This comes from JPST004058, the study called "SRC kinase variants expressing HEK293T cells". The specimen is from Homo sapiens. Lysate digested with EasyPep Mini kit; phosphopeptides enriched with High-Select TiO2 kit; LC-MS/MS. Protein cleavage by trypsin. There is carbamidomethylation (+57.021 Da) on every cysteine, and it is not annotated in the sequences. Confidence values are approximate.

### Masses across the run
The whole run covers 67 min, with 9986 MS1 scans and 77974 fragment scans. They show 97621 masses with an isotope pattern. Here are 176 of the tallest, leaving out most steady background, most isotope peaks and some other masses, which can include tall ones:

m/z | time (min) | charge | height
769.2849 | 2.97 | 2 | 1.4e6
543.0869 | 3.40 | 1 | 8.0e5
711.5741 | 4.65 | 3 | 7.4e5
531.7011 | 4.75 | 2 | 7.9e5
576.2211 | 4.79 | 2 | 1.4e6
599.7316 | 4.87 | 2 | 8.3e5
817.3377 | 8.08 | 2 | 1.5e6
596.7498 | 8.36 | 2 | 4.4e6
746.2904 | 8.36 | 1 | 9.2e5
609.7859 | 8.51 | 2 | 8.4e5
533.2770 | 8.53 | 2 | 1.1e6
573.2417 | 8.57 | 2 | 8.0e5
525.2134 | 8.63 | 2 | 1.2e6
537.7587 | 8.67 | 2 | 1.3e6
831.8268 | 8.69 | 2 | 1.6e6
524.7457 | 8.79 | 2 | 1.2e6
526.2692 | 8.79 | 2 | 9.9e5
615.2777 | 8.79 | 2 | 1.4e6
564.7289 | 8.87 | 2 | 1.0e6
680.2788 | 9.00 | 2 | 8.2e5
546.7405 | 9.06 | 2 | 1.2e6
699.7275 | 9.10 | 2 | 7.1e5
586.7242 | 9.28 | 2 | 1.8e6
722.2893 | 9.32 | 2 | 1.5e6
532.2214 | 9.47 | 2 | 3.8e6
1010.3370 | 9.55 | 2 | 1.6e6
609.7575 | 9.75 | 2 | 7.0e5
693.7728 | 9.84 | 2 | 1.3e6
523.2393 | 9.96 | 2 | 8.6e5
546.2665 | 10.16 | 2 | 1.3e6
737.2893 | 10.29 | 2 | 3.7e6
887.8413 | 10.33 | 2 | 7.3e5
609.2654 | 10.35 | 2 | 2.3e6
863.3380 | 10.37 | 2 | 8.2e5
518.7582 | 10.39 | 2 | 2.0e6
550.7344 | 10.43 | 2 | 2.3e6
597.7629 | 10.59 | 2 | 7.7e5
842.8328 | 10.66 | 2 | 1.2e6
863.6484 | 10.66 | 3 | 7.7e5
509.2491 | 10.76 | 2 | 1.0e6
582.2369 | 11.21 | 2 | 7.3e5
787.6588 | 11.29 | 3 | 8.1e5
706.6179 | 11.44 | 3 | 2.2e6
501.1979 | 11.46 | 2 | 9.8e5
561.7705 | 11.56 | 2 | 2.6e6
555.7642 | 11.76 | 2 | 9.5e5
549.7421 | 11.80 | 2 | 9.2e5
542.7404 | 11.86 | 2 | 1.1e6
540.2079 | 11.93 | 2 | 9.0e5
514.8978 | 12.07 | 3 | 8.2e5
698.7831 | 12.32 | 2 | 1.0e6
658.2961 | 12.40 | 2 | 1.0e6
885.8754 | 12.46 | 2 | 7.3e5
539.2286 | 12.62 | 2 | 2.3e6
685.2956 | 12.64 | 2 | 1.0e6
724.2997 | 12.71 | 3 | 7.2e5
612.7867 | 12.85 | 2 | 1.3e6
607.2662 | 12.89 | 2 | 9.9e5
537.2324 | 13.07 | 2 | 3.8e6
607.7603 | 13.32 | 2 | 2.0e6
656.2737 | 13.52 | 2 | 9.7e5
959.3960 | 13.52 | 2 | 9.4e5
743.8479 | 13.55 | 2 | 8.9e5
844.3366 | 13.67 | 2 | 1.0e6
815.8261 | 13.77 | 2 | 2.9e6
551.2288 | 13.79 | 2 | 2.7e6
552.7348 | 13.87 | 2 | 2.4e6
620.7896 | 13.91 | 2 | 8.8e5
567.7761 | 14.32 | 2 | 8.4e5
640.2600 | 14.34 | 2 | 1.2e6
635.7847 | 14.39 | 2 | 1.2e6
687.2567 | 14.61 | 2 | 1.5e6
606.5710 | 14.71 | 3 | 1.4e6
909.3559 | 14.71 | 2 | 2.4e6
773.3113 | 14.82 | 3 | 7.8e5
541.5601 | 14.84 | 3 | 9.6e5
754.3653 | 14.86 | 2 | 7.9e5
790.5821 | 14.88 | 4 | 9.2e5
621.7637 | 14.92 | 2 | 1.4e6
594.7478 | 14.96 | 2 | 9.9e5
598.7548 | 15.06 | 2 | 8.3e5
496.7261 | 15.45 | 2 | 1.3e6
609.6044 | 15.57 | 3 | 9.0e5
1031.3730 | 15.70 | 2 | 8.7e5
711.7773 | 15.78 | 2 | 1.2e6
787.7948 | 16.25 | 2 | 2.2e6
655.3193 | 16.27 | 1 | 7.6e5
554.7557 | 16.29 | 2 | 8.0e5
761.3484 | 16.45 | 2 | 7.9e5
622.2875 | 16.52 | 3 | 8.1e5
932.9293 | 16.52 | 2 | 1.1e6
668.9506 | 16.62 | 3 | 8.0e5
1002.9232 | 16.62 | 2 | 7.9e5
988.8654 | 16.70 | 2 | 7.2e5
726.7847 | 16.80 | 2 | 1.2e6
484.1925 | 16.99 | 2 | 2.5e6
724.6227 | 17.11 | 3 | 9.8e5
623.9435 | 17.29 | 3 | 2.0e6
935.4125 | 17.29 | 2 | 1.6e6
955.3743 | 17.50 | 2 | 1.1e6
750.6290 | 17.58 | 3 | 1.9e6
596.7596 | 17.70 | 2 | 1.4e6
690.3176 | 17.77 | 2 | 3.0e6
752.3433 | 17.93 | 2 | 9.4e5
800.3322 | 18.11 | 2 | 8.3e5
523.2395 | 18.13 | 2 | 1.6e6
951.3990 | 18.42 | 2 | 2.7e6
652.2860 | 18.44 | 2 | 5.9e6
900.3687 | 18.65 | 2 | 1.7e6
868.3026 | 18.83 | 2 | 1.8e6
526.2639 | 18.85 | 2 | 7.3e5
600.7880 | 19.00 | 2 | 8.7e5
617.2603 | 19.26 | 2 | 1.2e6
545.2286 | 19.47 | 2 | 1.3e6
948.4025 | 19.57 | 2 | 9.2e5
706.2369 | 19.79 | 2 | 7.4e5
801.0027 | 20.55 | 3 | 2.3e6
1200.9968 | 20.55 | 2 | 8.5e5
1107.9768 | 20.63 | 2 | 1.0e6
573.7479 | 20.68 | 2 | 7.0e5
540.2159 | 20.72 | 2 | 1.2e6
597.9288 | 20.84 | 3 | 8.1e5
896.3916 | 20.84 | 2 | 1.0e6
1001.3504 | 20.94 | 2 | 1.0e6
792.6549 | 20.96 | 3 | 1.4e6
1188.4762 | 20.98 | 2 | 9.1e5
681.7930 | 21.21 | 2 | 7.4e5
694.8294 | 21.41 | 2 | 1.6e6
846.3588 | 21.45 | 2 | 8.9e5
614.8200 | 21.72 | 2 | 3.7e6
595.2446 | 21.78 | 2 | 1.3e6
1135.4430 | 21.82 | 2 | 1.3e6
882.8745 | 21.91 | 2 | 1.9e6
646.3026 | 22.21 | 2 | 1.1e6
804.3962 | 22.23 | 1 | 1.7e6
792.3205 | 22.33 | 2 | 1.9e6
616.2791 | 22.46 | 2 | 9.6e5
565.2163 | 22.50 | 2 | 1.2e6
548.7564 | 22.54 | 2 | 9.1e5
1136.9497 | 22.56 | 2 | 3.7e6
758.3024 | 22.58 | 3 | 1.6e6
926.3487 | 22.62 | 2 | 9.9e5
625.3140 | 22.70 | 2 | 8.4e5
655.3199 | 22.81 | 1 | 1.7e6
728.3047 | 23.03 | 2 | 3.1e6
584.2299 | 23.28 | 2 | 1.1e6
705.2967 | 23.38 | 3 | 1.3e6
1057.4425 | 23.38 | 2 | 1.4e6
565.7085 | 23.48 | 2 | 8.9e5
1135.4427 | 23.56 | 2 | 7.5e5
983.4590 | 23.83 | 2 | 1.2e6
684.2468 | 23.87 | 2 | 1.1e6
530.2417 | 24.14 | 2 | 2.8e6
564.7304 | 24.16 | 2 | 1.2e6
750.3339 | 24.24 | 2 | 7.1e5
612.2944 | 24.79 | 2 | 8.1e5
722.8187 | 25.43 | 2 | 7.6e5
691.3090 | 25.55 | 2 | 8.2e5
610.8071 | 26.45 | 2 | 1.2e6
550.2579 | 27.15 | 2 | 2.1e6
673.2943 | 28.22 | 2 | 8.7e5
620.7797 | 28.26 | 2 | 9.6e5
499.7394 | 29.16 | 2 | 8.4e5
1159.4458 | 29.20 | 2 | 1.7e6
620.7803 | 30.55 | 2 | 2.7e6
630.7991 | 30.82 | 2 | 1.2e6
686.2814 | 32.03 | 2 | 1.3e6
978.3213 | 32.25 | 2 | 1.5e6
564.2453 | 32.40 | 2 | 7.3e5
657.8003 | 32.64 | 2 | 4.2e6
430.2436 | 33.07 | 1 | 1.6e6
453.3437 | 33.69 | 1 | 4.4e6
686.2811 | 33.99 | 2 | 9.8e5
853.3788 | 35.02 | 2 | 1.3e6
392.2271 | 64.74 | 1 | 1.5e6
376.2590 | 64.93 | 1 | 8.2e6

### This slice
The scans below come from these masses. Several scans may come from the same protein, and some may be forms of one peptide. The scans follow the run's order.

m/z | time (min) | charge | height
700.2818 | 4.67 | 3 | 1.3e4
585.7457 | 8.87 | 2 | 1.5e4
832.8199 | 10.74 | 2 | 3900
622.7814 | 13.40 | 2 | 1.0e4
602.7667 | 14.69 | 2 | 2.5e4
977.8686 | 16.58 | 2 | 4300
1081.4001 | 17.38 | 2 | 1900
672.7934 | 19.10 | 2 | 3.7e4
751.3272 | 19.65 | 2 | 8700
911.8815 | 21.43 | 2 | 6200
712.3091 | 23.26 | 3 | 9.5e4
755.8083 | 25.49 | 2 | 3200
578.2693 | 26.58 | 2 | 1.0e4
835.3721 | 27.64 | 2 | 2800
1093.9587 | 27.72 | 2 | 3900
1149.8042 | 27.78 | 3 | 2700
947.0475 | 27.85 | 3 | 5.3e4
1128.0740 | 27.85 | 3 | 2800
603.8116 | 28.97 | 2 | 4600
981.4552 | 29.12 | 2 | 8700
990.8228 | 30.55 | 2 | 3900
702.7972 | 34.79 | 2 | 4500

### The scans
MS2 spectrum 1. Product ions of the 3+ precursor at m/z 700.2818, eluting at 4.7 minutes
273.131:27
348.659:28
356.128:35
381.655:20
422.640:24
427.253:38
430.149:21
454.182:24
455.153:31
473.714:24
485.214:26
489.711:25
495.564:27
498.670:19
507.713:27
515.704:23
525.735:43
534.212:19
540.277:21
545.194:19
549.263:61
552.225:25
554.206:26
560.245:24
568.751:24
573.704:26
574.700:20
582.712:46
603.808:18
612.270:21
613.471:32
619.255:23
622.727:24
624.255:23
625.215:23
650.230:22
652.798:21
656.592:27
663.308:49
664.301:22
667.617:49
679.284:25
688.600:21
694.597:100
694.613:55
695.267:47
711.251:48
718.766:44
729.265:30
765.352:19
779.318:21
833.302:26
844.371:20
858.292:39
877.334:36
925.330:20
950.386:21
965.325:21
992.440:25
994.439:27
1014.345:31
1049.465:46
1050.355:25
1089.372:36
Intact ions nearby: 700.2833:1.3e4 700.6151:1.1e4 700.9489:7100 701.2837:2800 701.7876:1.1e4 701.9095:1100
Peak identities:
356.128: b7-H2O++
545.194: b11-H2O++
549.263: y5
554.206: b11++
560.245: y12-NH3++
568.751: y12++
573.704: b12-H2O++
582.712: b12++
612.270: y13++
619.255: b14-H3PO4++
663.308: y6
667.617: parent-H3PO4+++
694.597: parent-NH3+++
711.251: b7-H2O
718.766: b15++
729.265: b7
858.292: b8-H2O
992.440: y10
1049.465: y11
1050.355: b10
1089.372: b11-H2O
Candidate: KMS[Phospho]GGSTM[Oxidation]SSGGGNTNNSNSK (55%) or KMSGGS[Phospho]TM[Oxidation]SSGGGNTNNSNSK (25%) or KM[Oxidation]S[Phospho]GGSTMSSGGGNTNNSNSK (5%)
From: LIM domain-binding protein 1 (LDB1, Q86U70)

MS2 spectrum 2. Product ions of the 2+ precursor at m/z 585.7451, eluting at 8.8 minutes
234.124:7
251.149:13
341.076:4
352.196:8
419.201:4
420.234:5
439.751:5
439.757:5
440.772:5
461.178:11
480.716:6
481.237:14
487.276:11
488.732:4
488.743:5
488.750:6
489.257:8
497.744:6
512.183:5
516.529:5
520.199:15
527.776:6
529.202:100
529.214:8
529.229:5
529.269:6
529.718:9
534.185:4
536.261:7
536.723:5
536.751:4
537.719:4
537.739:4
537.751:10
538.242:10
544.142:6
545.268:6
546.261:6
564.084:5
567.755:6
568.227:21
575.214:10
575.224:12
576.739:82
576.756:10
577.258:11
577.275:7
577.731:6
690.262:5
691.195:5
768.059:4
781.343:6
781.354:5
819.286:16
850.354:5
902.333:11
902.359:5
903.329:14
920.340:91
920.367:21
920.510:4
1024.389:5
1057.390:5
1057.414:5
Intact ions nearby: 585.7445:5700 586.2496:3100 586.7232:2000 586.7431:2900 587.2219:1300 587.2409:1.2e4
Peak identities:
251.149: b2
352.196: b3
461.178: y3
481.237: b4
520.199: y8-H2O++
529.202: y8++
536.751: parent-H3PO4++
544.142: internal DNAY[Phospho]
575.224: y4
576.739: parent-H2O++
690.262: y5
781.343: b7
819.286: y6
902.333: y7-H2O
903.329: y7-NH3
920.340: y7
1024.389: b8
1057.390: y8
Candidate: IHTEDNAY[Phospho]K (99%)
From: Zinc finger protein 761 (ZNF761, Q86XN6)

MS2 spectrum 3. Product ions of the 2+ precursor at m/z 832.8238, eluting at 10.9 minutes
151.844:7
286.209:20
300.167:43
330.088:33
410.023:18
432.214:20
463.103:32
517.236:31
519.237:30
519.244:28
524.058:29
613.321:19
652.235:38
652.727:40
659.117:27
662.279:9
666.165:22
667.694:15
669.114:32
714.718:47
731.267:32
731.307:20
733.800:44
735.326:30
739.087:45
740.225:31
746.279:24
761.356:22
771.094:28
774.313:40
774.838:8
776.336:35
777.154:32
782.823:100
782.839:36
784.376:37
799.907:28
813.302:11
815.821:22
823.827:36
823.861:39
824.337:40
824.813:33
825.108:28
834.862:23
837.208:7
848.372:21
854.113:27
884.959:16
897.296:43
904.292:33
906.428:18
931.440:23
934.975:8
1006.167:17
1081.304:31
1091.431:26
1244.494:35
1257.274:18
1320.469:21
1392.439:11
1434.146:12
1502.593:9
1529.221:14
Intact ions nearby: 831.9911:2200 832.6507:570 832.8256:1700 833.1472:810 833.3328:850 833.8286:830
Peak identities:
432.214: b5
652.235: y12-NH3++
823.827: parent-H2O++
824.337: y8
1320.469: y12
Candidate: SSGISS[Phospho]QNSSTSDGDR (25%) or SSGISSQNSSTS[Phospho]DGDR (10%) or SSGIS[Phospho]SQNSSTSDGDR (10%) or SSGISSQNSS[Phospho]TSDGDR (5%)
From: CDKN2A-interacting protein (CDKN2AIP, Q9NXV6), if the peptide is right

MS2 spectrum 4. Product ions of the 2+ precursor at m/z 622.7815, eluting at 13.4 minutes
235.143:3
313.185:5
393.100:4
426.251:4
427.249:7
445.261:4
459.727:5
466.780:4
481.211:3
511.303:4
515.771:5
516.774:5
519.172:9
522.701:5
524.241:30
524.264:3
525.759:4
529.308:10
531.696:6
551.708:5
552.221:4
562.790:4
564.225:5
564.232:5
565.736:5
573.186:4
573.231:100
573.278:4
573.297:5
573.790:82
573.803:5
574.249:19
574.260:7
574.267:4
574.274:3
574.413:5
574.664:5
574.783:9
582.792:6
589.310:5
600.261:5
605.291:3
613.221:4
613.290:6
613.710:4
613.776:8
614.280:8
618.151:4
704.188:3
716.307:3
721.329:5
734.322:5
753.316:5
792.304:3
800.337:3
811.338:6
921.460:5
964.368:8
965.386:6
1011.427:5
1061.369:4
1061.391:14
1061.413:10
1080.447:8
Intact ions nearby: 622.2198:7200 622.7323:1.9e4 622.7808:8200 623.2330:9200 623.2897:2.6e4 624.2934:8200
Peak identities:
426.251: b4-H3PO4
573.790: parent-H3PO4++
613.776: parent-H2O++
614.280: parent-H2O++ isotope
721.329: y7
811.338: b7
921.460: y9
1011.427: b9
1080.447: b10-H2O
Candidate: S[Phospho]RLSSAEEASK (75%) or SRLS[Phospho]SAEEASK (15%)
From: Protein FRA10AC1 (FRA10AC1, Q70Z53)

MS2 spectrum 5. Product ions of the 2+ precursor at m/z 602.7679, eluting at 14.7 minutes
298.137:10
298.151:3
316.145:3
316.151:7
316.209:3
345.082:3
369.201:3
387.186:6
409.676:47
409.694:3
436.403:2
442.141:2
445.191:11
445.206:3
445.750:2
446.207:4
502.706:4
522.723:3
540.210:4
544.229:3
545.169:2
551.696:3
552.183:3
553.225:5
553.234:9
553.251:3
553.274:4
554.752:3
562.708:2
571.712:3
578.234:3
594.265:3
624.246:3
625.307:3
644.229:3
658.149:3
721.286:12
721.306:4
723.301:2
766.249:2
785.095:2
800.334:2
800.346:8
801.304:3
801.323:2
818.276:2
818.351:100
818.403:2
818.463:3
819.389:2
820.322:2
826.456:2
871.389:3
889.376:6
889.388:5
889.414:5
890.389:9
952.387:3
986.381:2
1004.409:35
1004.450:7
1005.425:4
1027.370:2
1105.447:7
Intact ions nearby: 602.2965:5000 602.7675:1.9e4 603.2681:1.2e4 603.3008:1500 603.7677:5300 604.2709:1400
Peak identities:
298.137: b3-H2O
316.151: b3
345.082: internal TY[Phospho]
387.186: b4
409.676: y6++
445.191: y7++
502.706: y8++
544.229: y9-H2O++
553.234: y9++
644.229: internal PTY[Phospho]TT
721.286: y5
800.334: y6-H2O
801.323: y6-NH3
818.351: y6
889.376: y7
986.381: y8-H2O
1004.409: y8
1105.447: y9
Candidate: VTDAPTY[Phospho]TTR (99%)
From: CDKN2A-interacting protein (CDKN2AIP, Q9NXV6)

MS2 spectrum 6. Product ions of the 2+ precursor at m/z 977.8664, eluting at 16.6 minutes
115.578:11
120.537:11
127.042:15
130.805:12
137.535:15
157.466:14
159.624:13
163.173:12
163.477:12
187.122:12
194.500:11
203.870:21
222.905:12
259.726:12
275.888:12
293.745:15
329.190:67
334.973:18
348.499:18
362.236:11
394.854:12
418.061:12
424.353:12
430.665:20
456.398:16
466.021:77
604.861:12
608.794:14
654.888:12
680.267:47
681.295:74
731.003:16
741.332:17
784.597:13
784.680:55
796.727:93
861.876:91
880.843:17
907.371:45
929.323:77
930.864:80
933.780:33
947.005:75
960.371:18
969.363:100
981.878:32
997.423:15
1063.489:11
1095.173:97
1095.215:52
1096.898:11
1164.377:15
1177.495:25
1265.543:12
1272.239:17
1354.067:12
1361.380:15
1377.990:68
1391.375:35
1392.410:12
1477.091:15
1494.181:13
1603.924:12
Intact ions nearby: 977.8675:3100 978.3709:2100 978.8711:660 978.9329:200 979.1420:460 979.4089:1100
Peak identities:
329.190: y3
680.267: y6
969.363: parent-NH3++
1177.495: b12-H3PO4
Candidate: METVSNAS[Phospho]SSSNPSS[Phospho]PGR (15%) or MET[Phospho]VSNASSSSNPSS[Phospho]PGR (10%) or METVS[Phospho]NASSSSNPSS[Phospho]PGR (10%) or METVSNASS[Phospho]SSNPSS[Phospho]PGR (5%)
From: Sister chromatid cohesion protein PDS5 homolog B (PDS5B, Q9NTI5), if the peptide is right

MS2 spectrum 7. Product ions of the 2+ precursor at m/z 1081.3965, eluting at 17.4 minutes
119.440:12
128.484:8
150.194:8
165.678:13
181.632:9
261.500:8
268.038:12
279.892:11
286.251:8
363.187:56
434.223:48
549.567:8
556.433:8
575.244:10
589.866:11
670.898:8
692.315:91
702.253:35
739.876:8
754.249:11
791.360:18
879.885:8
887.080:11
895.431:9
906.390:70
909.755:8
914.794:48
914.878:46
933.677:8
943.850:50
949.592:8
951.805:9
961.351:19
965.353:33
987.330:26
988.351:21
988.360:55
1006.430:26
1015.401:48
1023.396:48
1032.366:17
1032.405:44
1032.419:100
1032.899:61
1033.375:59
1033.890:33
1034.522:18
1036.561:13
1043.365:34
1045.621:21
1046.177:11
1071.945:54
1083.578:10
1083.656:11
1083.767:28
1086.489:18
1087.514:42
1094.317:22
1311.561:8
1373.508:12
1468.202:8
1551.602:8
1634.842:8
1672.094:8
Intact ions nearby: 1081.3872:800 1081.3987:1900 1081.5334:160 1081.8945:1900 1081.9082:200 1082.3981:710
Peak identities:
363.187: y3
434.223: y4
692.315: y6
702.253: b6
943.850: y16-NH3++
988.351: y8
1032.405: parent-H3PO4++
1032.899: parent-H3PO4++ isotope
Candidate: EEQEADEEDVS[Phospho]EEEAESK (45%)
From: Thioredoxin-related transmembrane protein 1 (TMX1, Q9H3N1), if the peptide is right

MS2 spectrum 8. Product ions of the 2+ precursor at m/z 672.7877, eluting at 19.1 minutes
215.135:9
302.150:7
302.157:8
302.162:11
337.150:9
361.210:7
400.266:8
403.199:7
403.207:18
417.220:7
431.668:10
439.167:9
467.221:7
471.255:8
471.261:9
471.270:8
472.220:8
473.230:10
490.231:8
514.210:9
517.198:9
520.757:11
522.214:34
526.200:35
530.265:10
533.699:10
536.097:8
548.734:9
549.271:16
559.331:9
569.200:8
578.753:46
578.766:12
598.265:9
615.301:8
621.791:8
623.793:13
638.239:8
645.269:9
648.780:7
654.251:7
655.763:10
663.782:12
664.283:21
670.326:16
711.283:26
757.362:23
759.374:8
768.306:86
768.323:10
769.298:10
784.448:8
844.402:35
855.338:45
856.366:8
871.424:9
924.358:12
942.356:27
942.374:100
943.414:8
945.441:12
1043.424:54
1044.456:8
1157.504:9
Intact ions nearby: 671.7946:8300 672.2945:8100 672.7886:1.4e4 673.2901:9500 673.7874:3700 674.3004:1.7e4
Peak identities:
302.157: b3
403.199: b4
439.167: y3
472.220: b5-H2O
473.230: y10-H3PO4++
490.231: b5
522.214: y10++
526.200: y4
578.753: y11++
623.793: parent-H3PO4++
654.251: y5
663.782: parent-H2O++
664.283: parent-NH3++
670.326: y7-H3PO4
711.283: y6
757.362: y8-H3PO4
768.306: y7
844.402: y9-H3PO4
855.338: y8
924.358: y9-H2O
942.374: y9
945.441: y10-H3PO4
1043.424: y10
Candidate: GMLTSSGGQSPS[Phospho]R (85%) or GMLTSSGGQS[Phospho]PSR (10%)
From: Homeobox protein Hox-A3 (HOXA3, O43365)

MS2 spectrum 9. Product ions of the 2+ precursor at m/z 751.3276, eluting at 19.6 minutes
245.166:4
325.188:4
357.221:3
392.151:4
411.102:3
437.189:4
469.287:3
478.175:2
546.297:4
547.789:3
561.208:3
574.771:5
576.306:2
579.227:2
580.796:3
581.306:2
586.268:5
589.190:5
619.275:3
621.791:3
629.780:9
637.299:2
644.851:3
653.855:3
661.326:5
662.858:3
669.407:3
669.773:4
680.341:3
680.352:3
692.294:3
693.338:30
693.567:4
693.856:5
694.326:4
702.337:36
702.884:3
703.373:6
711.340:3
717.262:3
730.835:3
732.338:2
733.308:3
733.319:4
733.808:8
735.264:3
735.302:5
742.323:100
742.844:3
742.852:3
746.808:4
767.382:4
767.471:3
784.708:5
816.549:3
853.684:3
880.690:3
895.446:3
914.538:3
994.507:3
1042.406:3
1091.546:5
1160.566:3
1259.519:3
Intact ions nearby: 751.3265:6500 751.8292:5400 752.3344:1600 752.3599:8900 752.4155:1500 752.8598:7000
Peak identities:
325.188: internal PVQ
357.221: internal SIR
437.189: internal IRS[Phospho]
469.287: y4-H3PO4
580.796: y10-H3PO4++
589.190: b5-H2O
629.780: y10++
637.299: b6-H3PO4
669.407: y6-H3PO4
669.773: b11-NH3++
680.352: y5
702.337: parent-H3PO4++
717.262: b6-H2O
735.264: b6
742.323: parent-H2O++
767.382: y6
895.446: y7
994.507: y8
1091.546: y9
1160.566: y10-H3PO4
Candidate: ENS[Phospho]PVQSIRS[Phospho]PK (98%)
From: Treslin (TICRR, Q7Z2Z1)

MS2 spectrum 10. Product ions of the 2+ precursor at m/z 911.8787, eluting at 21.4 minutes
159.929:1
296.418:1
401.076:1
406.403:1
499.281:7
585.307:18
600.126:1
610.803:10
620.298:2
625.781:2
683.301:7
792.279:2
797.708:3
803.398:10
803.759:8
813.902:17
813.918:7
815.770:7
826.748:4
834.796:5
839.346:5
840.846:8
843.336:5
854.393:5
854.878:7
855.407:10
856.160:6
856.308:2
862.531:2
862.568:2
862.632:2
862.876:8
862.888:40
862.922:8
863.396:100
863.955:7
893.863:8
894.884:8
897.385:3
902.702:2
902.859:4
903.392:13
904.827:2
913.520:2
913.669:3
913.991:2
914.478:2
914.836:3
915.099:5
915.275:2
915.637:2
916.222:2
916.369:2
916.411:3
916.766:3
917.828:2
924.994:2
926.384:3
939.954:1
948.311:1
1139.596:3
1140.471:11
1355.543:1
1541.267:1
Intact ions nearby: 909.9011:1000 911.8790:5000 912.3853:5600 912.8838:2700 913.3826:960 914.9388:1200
Peak identities:
585.307: y5
839.346: y7
862.888: parent-H3PO4++
897.385: b7
902.859: parent-H2O++
926.384: y8
1140.471: b10-H3PO4
Candidate: FLES[Phospho]PSRSSS[Phospho]PANQR (40%) or FLESPS[Phospho]RSSS[Phospho]PANQR (10%)
From: YEATS domain-containing protein 2 (YEATS2, Q9ULM3), if the peptide is right

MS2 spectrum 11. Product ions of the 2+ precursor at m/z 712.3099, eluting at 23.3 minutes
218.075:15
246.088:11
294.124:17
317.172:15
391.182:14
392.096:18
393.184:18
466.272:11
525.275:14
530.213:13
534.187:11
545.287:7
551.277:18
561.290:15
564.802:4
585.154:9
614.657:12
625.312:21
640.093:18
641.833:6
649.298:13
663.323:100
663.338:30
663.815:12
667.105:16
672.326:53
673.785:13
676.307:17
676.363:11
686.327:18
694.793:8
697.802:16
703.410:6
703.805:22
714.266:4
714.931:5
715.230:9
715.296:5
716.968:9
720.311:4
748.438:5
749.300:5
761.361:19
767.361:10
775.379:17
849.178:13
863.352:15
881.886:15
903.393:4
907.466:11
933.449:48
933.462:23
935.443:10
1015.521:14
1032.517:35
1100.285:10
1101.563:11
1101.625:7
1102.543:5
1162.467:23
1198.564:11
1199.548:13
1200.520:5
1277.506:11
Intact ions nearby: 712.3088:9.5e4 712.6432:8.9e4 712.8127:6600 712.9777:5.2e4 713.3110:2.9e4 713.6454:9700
Peak identities:
294.124: b3-H3PO4
391.182: y3
392.096: b3
393.184: b4-H3PO4
551.277: y11-H2O++
561.290: y5
663.323: parent-H3PO4++
676.307: y6
703.805: parent-NH3++
775.379: y7
933.449: y9
935.443: b10-H3PO4
1032.517: y10
1102.543: y11-NH3
1162.467: b11
1277.506: b12
Candidate: S[Phospho]HSVSAVDGLEDK (80%) or SHS[Phospho]VSAVDGLEDK (15%)
From: Treslin (TICRR, Q7Z2Z1)

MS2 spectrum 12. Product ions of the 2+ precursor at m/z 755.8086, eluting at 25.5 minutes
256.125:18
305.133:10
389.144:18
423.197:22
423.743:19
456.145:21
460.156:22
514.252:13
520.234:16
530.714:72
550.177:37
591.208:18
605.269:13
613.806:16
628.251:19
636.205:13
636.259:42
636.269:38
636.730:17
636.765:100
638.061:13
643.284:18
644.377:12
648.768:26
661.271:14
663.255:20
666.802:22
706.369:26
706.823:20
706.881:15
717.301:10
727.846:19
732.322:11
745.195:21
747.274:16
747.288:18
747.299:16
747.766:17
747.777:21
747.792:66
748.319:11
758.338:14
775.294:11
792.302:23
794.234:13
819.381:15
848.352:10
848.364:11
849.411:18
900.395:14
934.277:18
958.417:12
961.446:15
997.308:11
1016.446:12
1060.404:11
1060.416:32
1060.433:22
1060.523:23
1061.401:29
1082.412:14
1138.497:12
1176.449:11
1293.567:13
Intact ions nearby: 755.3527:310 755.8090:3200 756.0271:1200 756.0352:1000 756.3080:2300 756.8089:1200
Peak identities:
530.714: y8++
550.177: y3
605.269: b6
636.259: y10++
663.255: y4
706.823: parent-H3PO4++
747.288: parent-NH3++
792.302: y5
848.352: b8
961.446: b9
1060.416: y8
Candidate: [Gln->pyro-Glu]-QQPNPGNELCY[Phospho]K (99%)
From: Tubulin--tyrosine ligase-like protein 12 (TTLL12, Q14166)

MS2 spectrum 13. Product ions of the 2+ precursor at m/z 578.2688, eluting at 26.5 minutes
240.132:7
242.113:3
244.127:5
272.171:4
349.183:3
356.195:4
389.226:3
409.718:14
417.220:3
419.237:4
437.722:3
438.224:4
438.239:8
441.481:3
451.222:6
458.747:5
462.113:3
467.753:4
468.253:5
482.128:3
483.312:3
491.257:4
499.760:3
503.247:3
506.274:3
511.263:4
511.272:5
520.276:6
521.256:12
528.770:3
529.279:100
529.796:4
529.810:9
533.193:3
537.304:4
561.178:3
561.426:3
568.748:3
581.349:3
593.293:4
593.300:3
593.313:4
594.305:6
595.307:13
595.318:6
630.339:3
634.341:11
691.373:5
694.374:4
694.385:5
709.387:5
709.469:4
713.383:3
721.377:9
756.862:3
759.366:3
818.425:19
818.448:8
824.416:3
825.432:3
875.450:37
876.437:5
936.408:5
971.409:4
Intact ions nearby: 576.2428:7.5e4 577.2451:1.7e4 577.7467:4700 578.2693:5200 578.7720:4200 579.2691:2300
Peak identities:
240.132: b3-H3PO4
242.113: internal GPS
409.718: y8++
438.224: y9++
503.247: y5-H2O
521.256: y5
529.279: parent-H3PO4++
537.304: b6-H3PO4
634.341: y6
709.387: b8-H3PO4
721.377: y7
818.425: y8
824.416: b9-H3PO4
875.450: y9
Candidate: S[Phospho]LGPSLATDKS (99%)
From: Thioredoxin-related transmembrane protein 1 (TMX1, Q9H3N1)

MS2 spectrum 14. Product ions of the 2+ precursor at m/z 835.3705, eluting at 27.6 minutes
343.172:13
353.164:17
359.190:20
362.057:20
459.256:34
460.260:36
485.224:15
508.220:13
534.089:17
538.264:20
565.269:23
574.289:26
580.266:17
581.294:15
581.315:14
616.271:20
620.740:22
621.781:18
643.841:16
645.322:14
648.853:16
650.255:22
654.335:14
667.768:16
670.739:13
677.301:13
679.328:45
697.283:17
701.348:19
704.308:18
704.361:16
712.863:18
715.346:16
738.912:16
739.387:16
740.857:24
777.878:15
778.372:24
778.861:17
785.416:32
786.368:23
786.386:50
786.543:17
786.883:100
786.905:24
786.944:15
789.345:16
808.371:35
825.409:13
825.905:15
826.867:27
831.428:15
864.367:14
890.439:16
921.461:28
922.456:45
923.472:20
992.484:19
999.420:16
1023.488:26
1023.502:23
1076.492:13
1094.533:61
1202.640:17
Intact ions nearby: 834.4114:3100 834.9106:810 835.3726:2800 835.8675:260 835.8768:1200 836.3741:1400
Peak identities:
359.190: y3-H2O
574.289: y5-H2O
580.266: b6-H3PO4
679.328: y6
786.386: parent-H3PO4++
808.371: y7
826.867: parent-NH3++
921.461: y8
992.484: y9
1202.640: y11
Candidate: GNDT[Phospho]PLALESTNTEK (90%)
From: E3 ubiquitin-protein ligase HUWE1 (HUWE1, Q7Z6Z7)

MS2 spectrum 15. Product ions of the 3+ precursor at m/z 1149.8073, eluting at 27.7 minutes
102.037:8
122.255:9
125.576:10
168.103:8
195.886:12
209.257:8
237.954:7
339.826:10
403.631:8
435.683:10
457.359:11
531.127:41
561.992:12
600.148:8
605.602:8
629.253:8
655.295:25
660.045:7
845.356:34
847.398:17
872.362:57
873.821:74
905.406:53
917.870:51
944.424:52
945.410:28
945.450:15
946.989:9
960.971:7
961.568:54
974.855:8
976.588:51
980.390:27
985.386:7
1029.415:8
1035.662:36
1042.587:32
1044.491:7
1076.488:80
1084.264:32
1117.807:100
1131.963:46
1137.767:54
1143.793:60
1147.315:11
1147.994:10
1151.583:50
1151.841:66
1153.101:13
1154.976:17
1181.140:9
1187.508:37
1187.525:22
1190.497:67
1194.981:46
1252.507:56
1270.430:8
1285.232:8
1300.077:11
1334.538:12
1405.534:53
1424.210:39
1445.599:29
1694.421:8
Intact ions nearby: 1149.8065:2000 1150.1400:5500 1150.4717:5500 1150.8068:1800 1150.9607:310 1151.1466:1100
Peak identities:
845.356: b7
944.424: b8
980.390: y9-H3PO4
1187.508: b10
1194.981: y22++
1252.507: y23++
Candidate: REESPMDVDQPSPSAQDTQSIAS[Phospho]DGT[Phospho]PQGEK (30%) or REESPMDVDQPS[Phospho]PSAQDTQSIASDGT[Phospho]PQGEK (5%) or REESPMDVDQPS[Phospho]PSAQDTQSIAS[Phospho]DGTPQGEK (5%)
From: E3 ubiquitin-protein ligase HUWE1 (HUWE1, Q7Z6Z7), if the peptide is right

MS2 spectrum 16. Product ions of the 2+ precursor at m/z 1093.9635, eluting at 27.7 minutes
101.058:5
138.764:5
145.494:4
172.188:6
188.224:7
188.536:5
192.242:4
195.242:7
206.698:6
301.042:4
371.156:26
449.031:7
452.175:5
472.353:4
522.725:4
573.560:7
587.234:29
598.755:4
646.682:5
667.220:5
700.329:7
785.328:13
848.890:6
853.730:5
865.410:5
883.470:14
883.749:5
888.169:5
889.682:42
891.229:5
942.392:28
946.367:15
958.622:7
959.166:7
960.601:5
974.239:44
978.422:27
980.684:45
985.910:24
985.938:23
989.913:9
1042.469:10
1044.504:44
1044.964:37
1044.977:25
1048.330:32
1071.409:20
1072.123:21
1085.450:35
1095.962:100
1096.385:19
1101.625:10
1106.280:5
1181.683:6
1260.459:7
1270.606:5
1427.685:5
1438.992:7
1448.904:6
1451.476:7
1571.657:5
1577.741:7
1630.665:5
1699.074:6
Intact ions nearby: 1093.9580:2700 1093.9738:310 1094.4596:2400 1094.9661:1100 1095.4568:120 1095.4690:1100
Peak identities:
587.234: b6
700.329: b7
785.328: y7
985.910: y19++
1042.469: b10
1044.964: parent-H3PO4++
1085.450: parent-NH3++
1260.459: y12
Candidate: SEPSGEINIDSSGETVGS[Phospho]GER (70%) or SEPSGEINIDSSGET[Phospho]VGSGER (15%)
From: Condensin-2 complex subunit D3 (NCAPD3, P42695)

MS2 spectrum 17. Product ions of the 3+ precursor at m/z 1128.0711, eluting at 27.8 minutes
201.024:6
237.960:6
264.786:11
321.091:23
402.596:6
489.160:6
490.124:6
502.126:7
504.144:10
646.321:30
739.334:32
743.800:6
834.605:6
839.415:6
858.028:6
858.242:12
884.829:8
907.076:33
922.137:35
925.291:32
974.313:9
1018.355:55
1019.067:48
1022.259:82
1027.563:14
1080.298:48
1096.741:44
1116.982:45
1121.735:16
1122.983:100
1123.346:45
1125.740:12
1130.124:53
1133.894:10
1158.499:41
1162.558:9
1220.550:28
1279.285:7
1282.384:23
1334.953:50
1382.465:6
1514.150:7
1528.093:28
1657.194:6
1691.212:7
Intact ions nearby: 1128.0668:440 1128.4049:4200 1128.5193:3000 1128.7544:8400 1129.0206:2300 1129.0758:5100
Peak identities: none made
Candidate: not identified

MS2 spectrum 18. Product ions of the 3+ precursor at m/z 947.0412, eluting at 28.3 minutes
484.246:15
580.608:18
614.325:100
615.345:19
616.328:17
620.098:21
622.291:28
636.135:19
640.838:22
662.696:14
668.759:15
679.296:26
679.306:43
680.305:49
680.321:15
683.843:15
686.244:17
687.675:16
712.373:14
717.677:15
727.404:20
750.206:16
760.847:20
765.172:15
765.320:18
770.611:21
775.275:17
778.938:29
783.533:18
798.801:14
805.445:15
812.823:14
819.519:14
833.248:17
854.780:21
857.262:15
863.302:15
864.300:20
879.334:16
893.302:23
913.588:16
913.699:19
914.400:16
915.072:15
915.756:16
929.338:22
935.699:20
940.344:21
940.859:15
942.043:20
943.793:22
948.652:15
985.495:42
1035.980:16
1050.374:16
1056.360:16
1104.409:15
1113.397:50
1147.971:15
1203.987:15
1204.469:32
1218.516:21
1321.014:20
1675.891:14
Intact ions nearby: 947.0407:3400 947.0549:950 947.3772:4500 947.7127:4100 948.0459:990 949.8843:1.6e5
Peak identities:
484.246: y8-H2O++
614.325: y5
622.291: y10++
727.404: y6
854.780: b14-NH3++
863.302: b14++
914.400: parent-H3PO4+++
985.495: y8
1104.409: b18-H2O++
1113.397: b18++
Candidate: S[Phospho]QTTTERDS[Phospho]DTDVEEEELPVENR (15%) or S[Phospho]QTTTERDSDT[Phospho]DVEEEELPVENR (10%) or S[Phospho]QTT[Phospho]TERDSDTDVEEEELPVENR (5%) or S[Phospho]QTTT[Phospho]ERDSDTDVEEEELPVENR (5%)
From: Mediator of DNA damage checkpoint protein 1 (MDC1, Q14676), if the peptide is right

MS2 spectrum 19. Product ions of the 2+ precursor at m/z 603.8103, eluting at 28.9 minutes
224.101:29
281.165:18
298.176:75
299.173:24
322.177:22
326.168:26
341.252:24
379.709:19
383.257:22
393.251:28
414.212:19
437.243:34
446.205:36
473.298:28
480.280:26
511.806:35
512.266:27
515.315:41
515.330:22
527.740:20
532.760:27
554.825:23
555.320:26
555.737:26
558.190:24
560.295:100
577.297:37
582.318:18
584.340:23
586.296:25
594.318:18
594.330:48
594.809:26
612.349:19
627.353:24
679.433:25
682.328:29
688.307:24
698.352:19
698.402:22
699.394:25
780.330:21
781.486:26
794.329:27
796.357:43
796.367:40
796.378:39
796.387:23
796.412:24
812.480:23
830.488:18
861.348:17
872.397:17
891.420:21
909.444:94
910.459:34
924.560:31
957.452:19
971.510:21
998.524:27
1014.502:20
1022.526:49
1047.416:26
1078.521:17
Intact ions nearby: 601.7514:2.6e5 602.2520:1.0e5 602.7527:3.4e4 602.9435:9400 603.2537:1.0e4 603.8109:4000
Peak identities:
298.176: b3
393.251: b4-H2O
515.315: y5
554.825: parent-H3PO4++
560.295: y10++
584.340: y6-H3PO4
594.330: b6-H3PO4
594.809: parent-H2O++
796.357: y7
872.397: b8-H2O
891.420: y8-H2O
909.444: y8
924.560: y9-H3PO4
1022.526: y9
Candidate: SPLLNS[Phospho]PTVAK (99%)
From: Homeobox protein Hox-A3 (HOXA3, O43365)

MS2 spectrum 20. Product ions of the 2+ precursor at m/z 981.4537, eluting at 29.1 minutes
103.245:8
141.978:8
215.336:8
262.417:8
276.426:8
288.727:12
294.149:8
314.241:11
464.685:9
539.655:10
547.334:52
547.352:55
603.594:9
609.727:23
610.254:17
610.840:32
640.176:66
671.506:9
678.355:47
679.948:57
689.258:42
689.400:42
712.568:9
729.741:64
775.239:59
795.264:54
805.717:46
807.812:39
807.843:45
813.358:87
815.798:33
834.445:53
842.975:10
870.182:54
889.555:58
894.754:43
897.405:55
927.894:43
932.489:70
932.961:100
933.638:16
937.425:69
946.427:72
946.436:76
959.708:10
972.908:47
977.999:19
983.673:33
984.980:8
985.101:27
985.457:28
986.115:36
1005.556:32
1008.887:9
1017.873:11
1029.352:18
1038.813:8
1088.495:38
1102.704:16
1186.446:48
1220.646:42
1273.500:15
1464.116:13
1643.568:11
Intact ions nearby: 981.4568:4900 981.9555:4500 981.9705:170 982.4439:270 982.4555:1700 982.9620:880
Peak identities:
547.334: b6
689.400: b8
813.358: y15++
897.405: y17++
937.425: y18-NH3++
1088.495: y10-H3PO4
1273.500: y11
Candidate: APPAPLAASEVT[Phospho]NSNSAER (40%) or APPAPLAASEVTNS[Phospho]NSAER (25%) or APPAPLAASEVTNSNS[Phospho]AER (25%)
From: Inner nuclear membrane protein Man1 (LEMD3, Q9Y2U8)

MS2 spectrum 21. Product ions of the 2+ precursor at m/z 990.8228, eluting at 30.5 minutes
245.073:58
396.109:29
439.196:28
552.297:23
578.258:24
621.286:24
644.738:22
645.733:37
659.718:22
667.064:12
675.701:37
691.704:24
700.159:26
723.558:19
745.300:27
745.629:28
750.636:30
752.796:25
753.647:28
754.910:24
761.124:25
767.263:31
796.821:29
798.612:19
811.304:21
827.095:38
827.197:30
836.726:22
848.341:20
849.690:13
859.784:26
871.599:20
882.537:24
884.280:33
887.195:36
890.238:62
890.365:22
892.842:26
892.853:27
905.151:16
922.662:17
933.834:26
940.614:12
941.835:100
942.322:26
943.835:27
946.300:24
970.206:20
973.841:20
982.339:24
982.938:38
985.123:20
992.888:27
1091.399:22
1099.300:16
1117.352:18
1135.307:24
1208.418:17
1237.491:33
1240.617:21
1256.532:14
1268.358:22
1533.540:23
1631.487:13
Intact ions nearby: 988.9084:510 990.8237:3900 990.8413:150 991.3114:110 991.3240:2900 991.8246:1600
Peak identities:
245.073: y2-H2O
439.196: b3
890.238: y7
941.835: parent-H3PO4++
1091.399: b8
1237.491: b10-H3PO4
1533.540: b12-H3PO4
1631.487: b12
Candidate: YFQIS[Phospho]QDEDES[Phospho]ESED (60%) or YFQIS[Phospho]QDEDESES[Phospho]ED (25%) or YFQISQDEDES[Phospho]ES[Phospho]ED (5%)
From: Ribosomal protein eL22-like (RPL22L1, Q6P5R6)

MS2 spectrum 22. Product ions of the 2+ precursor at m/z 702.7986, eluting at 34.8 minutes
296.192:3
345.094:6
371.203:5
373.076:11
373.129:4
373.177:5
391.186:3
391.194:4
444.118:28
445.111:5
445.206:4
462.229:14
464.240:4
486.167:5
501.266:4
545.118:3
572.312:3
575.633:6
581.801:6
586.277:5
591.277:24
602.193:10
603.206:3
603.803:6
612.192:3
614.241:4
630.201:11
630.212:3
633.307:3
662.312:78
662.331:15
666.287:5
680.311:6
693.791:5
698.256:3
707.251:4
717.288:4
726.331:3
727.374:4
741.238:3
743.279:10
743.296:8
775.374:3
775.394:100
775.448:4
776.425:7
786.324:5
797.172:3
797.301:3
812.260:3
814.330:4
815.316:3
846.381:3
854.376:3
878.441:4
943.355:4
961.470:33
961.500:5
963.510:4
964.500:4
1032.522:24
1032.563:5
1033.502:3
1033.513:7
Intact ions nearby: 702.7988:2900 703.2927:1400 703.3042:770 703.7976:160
Peak identities:
373.076: b2
373.177: y3-H2O
391.194: y3
444.118: b3
445.206: y4-NH3
462.229: y4
591.277: y5
612.192: b4-H2O
630.201: b4
662.312: y6
693.791: parent-H2O++
743.279: b5
775.394: y7
786.324: a6
814.330: b6
943.355: b7
961.470: y8
1032.522: y9
Candidate: Y[Phospho]EAWLAEAESR (99%)
From: Cdc42-interacting protein 4 (TRIP10, Q15642)

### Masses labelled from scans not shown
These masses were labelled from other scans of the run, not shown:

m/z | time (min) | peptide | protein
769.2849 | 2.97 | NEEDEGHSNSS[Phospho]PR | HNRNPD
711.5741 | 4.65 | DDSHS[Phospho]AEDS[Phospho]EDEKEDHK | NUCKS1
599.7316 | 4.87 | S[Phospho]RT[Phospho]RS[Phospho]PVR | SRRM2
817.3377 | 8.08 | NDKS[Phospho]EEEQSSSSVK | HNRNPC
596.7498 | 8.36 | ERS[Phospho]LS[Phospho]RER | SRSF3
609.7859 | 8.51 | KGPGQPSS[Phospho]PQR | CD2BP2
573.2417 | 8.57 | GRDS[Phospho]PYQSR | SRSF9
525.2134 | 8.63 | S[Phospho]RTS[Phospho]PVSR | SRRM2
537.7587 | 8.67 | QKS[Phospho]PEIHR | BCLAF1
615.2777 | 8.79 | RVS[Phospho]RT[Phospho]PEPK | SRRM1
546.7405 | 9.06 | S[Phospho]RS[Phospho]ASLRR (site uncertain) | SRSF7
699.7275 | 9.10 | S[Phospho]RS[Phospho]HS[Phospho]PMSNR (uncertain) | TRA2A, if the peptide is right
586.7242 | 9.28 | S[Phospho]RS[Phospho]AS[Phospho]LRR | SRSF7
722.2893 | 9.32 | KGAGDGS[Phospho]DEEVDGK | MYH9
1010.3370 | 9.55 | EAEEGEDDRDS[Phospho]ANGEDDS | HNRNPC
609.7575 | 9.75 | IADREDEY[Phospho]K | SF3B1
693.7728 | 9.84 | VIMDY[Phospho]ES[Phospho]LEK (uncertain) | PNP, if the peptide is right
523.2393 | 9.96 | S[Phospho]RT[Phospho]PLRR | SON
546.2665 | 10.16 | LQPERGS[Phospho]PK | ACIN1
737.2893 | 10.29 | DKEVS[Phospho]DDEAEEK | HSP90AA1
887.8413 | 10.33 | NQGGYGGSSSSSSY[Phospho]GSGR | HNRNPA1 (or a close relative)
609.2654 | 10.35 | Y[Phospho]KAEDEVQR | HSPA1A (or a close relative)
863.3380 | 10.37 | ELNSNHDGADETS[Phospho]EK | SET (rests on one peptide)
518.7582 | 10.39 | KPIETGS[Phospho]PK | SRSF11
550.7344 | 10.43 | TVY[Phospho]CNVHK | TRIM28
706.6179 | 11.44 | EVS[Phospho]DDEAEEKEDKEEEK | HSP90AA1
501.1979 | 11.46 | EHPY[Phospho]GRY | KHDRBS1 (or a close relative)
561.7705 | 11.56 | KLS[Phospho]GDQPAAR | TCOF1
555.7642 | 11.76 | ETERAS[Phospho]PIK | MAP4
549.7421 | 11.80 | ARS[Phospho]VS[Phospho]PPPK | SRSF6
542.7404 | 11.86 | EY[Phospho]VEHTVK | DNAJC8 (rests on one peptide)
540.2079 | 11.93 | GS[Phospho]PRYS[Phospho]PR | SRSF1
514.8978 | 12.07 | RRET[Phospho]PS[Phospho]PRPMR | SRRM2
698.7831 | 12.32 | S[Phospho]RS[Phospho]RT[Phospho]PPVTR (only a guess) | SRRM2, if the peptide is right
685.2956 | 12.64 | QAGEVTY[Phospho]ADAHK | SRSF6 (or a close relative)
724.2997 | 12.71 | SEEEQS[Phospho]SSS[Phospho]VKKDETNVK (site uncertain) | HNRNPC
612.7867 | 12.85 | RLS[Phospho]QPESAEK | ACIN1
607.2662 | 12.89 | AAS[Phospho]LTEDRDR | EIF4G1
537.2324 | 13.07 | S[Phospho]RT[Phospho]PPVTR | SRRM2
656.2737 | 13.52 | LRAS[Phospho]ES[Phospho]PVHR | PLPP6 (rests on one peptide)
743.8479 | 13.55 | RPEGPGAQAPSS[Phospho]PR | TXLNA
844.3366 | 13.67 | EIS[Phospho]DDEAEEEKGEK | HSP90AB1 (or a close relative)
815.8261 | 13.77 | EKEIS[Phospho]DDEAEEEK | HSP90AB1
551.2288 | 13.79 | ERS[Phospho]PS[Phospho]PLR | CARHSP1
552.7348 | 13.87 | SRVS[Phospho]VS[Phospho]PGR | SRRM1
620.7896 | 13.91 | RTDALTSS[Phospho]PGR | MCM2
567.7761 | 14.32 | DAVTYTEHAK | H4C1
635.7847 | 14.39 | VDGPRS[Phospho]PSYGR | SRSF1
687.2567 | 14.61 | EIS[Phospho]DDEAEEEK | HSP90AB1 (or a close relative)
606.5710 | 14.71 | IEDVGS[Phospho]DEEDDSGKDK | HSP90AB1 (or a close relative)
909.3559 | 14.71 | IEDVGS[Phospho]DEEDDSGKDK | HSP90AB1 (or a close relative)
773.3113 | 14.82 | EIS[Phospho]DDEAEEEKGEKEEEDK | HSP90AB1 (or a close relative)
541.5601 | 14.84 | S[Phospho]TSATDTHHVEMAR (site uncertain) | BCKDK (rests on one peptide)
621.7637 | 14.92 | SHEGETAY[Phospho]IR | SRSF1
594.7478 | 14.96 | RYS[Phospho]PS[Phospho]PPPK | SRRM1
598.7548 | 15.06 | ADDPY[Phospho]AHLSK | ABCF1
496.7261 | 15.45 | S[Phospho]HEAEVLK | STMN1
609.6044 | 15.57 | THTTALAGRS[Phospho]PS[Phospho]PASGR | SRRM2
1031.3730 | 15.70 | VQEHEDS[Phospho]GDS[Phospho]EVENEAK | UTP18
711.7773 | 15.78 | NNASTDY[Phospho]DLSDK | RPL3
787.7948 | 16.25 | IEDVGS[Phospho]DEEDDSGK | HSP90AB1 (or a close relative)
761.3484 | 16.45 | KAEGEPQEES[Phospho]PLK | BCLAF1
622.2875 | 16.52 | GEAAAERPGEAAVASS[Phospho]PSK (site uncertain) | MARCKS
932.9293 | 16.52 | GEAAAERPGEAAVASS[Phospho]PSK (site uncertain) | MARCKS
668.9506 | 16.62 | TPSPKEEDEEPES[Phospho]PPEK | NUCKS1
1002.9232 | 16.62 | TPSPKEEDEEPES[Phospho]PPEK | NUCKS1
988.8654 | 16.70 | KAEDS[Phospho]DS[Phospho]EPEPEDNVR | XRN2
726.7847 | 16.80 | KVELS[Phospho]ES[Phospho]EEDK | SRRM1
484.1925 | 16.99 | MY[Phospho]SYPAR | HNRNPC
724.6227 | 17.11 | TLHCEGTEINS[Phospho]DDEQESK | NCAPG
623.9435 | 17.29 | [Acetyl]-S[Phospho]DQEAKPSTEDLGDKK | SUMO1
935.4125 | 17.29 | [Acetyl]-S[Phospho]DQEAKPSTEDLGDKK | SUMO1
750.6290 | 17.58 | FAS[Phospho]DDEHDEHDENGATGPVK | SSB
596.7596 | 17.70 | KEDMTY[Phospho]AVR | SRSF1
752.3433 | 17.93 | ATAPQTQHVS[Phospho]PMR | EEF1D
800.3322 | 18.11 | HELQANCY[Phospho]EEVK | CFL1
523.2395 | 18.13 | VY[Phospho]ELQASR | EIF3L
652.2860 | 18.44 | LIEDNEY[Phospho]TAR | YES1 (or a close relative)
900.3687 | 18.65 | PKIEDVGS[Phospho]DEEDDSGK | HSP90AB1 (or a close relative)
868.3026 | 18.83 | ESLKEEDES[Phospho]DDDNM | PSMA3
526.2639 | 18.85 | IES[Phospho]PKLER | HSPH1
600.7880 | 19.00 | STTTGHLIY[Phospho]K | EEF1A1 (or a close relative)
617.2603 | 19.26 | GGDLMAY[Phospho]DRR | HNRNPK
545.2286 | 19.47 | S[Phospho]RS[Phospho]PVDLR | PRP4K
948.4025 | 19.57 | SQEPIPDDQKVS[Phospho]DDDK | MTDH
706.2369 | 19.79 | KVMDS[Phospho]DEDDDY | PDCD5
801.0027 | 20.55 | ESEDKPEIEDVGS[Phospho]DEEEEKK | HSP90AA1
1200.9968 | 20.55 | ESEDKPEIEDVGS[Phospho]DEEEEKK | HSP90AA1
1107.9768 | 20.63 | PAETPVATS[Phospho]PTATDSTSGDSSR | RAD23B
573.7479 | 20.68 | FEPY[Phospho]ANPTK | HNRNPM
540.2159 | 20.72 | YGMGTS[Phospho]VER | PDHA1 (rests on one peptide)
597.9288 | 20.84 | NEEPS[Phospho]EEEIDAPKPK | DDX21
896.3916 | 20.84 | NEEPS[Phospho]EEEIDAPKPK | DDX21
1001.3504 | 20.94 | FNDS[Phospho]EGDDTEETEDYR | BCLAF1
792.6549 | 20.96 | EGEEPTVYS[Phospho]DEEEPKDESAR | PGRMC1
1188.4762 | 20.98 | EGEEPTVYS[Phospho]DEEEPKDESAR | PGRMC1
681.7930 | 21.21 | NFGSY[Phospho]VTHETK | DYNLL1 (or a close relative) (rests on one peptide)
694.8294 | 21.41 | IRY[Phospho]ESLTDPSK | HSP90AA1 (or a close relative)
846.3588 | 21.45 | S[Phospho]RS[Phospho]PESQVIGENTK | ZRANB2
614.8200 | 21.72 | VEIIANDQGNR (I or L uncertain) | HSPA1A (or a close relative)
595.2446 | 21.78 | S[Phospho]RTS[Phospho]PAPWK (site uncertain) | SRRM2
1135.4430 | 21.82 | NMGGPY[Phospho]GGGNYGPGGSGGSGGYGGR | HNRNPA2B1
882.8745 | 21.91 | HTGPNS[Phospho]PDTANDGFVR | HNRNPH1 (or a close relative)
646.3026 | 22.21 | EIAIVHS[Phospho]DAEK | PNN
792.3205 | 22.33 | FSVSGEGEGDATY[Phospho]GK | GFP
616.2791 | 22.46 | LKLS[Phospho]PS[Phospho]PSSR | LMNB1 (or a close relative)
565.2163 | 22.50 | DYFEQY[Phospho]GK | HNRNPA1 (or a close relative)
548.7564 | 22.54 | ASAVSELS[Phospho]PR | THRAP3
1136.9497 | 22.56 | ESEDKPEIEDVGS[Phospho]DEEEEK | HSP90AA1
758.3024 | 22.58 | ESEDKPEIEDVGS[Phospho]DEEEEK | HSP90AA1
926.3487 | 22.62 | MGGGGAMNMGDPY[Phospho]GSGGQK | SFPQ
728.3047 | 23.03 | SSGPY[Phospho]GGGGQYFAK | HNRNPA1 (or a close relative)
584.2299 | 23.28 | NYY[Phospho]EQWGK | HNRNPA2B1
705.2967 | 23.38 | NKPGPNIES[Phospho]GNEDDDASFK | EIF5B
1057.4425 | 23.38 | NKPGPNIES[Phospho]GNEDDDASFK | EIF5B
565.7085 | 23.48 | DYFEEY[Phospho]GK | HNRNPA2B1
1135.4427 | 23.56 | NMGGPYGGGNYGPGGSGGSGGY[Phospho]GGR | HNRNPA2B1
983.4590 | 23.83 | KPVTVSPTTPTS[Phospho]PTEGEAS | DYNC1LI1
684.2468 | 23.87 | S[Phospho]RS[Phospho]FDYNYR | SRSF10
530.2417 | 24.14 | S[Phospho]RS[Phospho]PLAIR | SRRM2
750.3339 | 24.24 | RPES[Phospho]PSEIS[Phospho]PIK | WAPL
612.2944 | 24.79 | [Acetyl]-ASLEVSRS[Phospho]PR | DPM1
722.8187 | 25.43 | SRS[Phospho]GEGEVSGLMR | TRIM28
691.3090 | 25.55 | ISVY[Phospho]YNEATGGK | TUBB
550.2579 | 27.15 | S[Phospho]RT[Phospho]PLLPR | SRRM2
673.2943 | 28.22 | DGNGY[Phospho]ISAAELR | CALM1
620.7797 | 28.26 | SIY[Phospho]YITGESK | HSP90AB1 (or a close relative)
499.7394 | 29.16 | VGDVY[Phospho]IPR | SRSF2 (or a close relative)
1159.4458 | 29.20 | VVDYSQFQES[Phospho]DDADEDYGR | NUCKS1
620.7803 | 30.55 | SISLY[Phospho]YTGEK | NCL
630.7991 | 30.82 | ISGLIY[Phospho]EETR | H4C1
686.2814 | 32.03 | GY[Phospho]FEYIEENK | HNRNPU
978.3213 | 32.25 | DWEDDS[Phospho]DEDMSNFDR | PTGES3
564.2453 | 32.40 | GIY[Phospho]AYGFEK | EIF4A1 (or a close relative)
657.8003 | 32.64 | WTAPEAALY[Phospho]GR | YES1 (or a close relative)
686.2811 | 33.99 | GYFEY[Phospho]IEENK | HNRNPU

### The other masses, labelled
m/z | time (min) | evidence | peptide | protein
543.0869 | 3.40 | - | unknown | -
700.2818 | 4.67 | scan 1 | KMS[Phospho]GGSTM[Oxidation]SSGGGNTNNSNSK (site uncertain) | LDB1
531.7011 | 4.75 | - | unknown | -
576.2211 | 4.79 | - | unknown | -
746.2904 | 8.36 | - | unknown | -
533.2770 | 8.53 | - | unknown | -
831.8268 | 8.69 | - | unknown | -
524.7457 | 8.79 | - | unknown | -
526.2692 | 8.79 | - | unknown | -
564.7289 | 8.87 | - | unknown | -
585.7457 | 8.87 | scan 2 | IHTEDNAY[Phospho]K | ZNF761
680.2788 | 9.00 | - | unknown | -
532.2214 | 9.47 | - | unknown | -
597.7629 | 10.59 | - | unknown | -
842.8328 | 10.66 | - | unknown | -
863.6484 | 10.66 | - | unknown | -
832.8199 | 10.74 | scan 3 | SSGISS[Phospho]QNSSTSDGDR (only a guess) | CDKN2AIP, if the peptide is right
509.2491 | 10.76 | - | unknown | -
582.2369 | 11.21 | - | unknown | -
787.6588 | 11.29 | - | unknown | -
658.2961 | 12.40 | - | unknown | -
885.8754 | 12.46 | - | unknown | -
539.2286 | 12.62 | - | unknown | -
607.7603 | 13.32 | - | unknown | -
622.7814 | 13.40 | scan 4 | S[Phospho]RLSSAEEASK (site uncertain) | FRA10AC1
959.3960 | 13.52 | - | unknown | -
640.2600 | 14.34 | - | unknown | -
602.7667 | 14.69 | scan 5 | VTDAPTY[Phospho]TTR | CDKN2AIP
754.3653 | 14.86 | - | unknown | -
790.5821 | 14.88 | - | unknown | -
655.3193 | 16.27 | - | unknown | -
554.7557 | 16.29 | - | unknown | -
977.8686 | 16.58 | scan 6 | METVSNAS[Phospho]SSSNPSS[Phospho]PGR (only a guess) | PDS5B, if the peptide is right
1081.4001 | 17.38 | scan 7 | EEQEADEEDVS[Phospho]EEEAESK (only a guess) | TMX1, if the peptide is right
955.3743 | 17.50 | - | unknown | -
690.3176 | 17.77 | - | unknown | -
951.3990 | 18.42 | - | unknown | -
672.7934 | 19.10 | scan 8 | GMLTSSGGQSPS[Phospho]R (site uncertain) | HOXA3
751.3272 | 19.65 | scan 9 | ENS[Phospho]PVQSIRS[Phospho]PK | TICRR
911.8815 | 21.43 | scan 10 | FLES[Phospho]PSRSSS[Phospho]PANQR (only a guess) | YEATS2, if the peptide is right
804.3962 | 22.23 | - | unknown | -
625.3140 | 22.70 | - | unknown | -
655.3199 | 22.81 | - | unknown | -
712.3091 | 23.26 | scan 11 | S[Phospho]HSVSAVDGLEDK (site uncertain) | TICRR
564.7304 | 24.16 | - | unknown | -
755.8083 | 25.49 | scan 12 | [Gln->pyro-Glu]-QQPNPGNELCY[Phospho]K | TTLL12
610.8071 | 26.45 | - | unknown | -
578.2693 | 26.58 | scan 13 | S[Phospho]LGPSLATDKS | TMX1
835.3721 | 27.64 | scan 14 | GNDT[Phospho]PLALESTNTEK | HUWE1
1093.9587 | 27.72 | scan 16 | SEPSGEINIDSSGETVGS[Phospho]GER (site uncertain) | NCAPD3
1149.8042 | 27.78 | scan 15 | REESPMDVDQPSPSAQDTQSIAS[Phospho]DGT[Phospho]PQGEK (only a guess) | HUWE1, if the peptide is right
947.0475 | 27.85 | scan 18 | S[Phospho]QTTTERDS[Phospho]DTDVEEEELPVENR (only a guess) | MDC1, if the peptide is right
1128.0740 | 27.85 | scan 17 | unknown | -
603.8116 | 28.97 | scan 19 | SPLLNS[Phospho]PTVAK | HOXA3
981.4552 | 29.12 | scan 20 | APPAPLAASEVT[Phospho]NSNSAER (site uncertain) | LEMD3
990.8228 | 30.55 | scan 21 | YFQIS[Phospho]QDEDES[Phospho]ESED (site uncertain) | RPL22L1
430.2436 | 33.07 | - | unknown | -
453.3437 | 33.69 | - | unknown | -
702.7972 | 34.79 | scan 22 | Y[Phospho]EAWLAEAESR | TRIP10
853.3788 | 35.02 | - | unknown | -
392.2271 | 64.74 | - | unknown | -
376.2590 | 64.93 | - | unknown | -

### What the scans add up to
- Scans 8 and 19: 2 peptides of Homeobox protein Hox-A3 (HOXA3, O43365). These scans cover residues 143-153 and 254-266 of its 443 residues.
- Scans 9 and 11: 2 peptides of Treslin (TICRR, Q7Z2Z1). These scans cover residues 936-948 and 1055-1066 of its 1910 residues.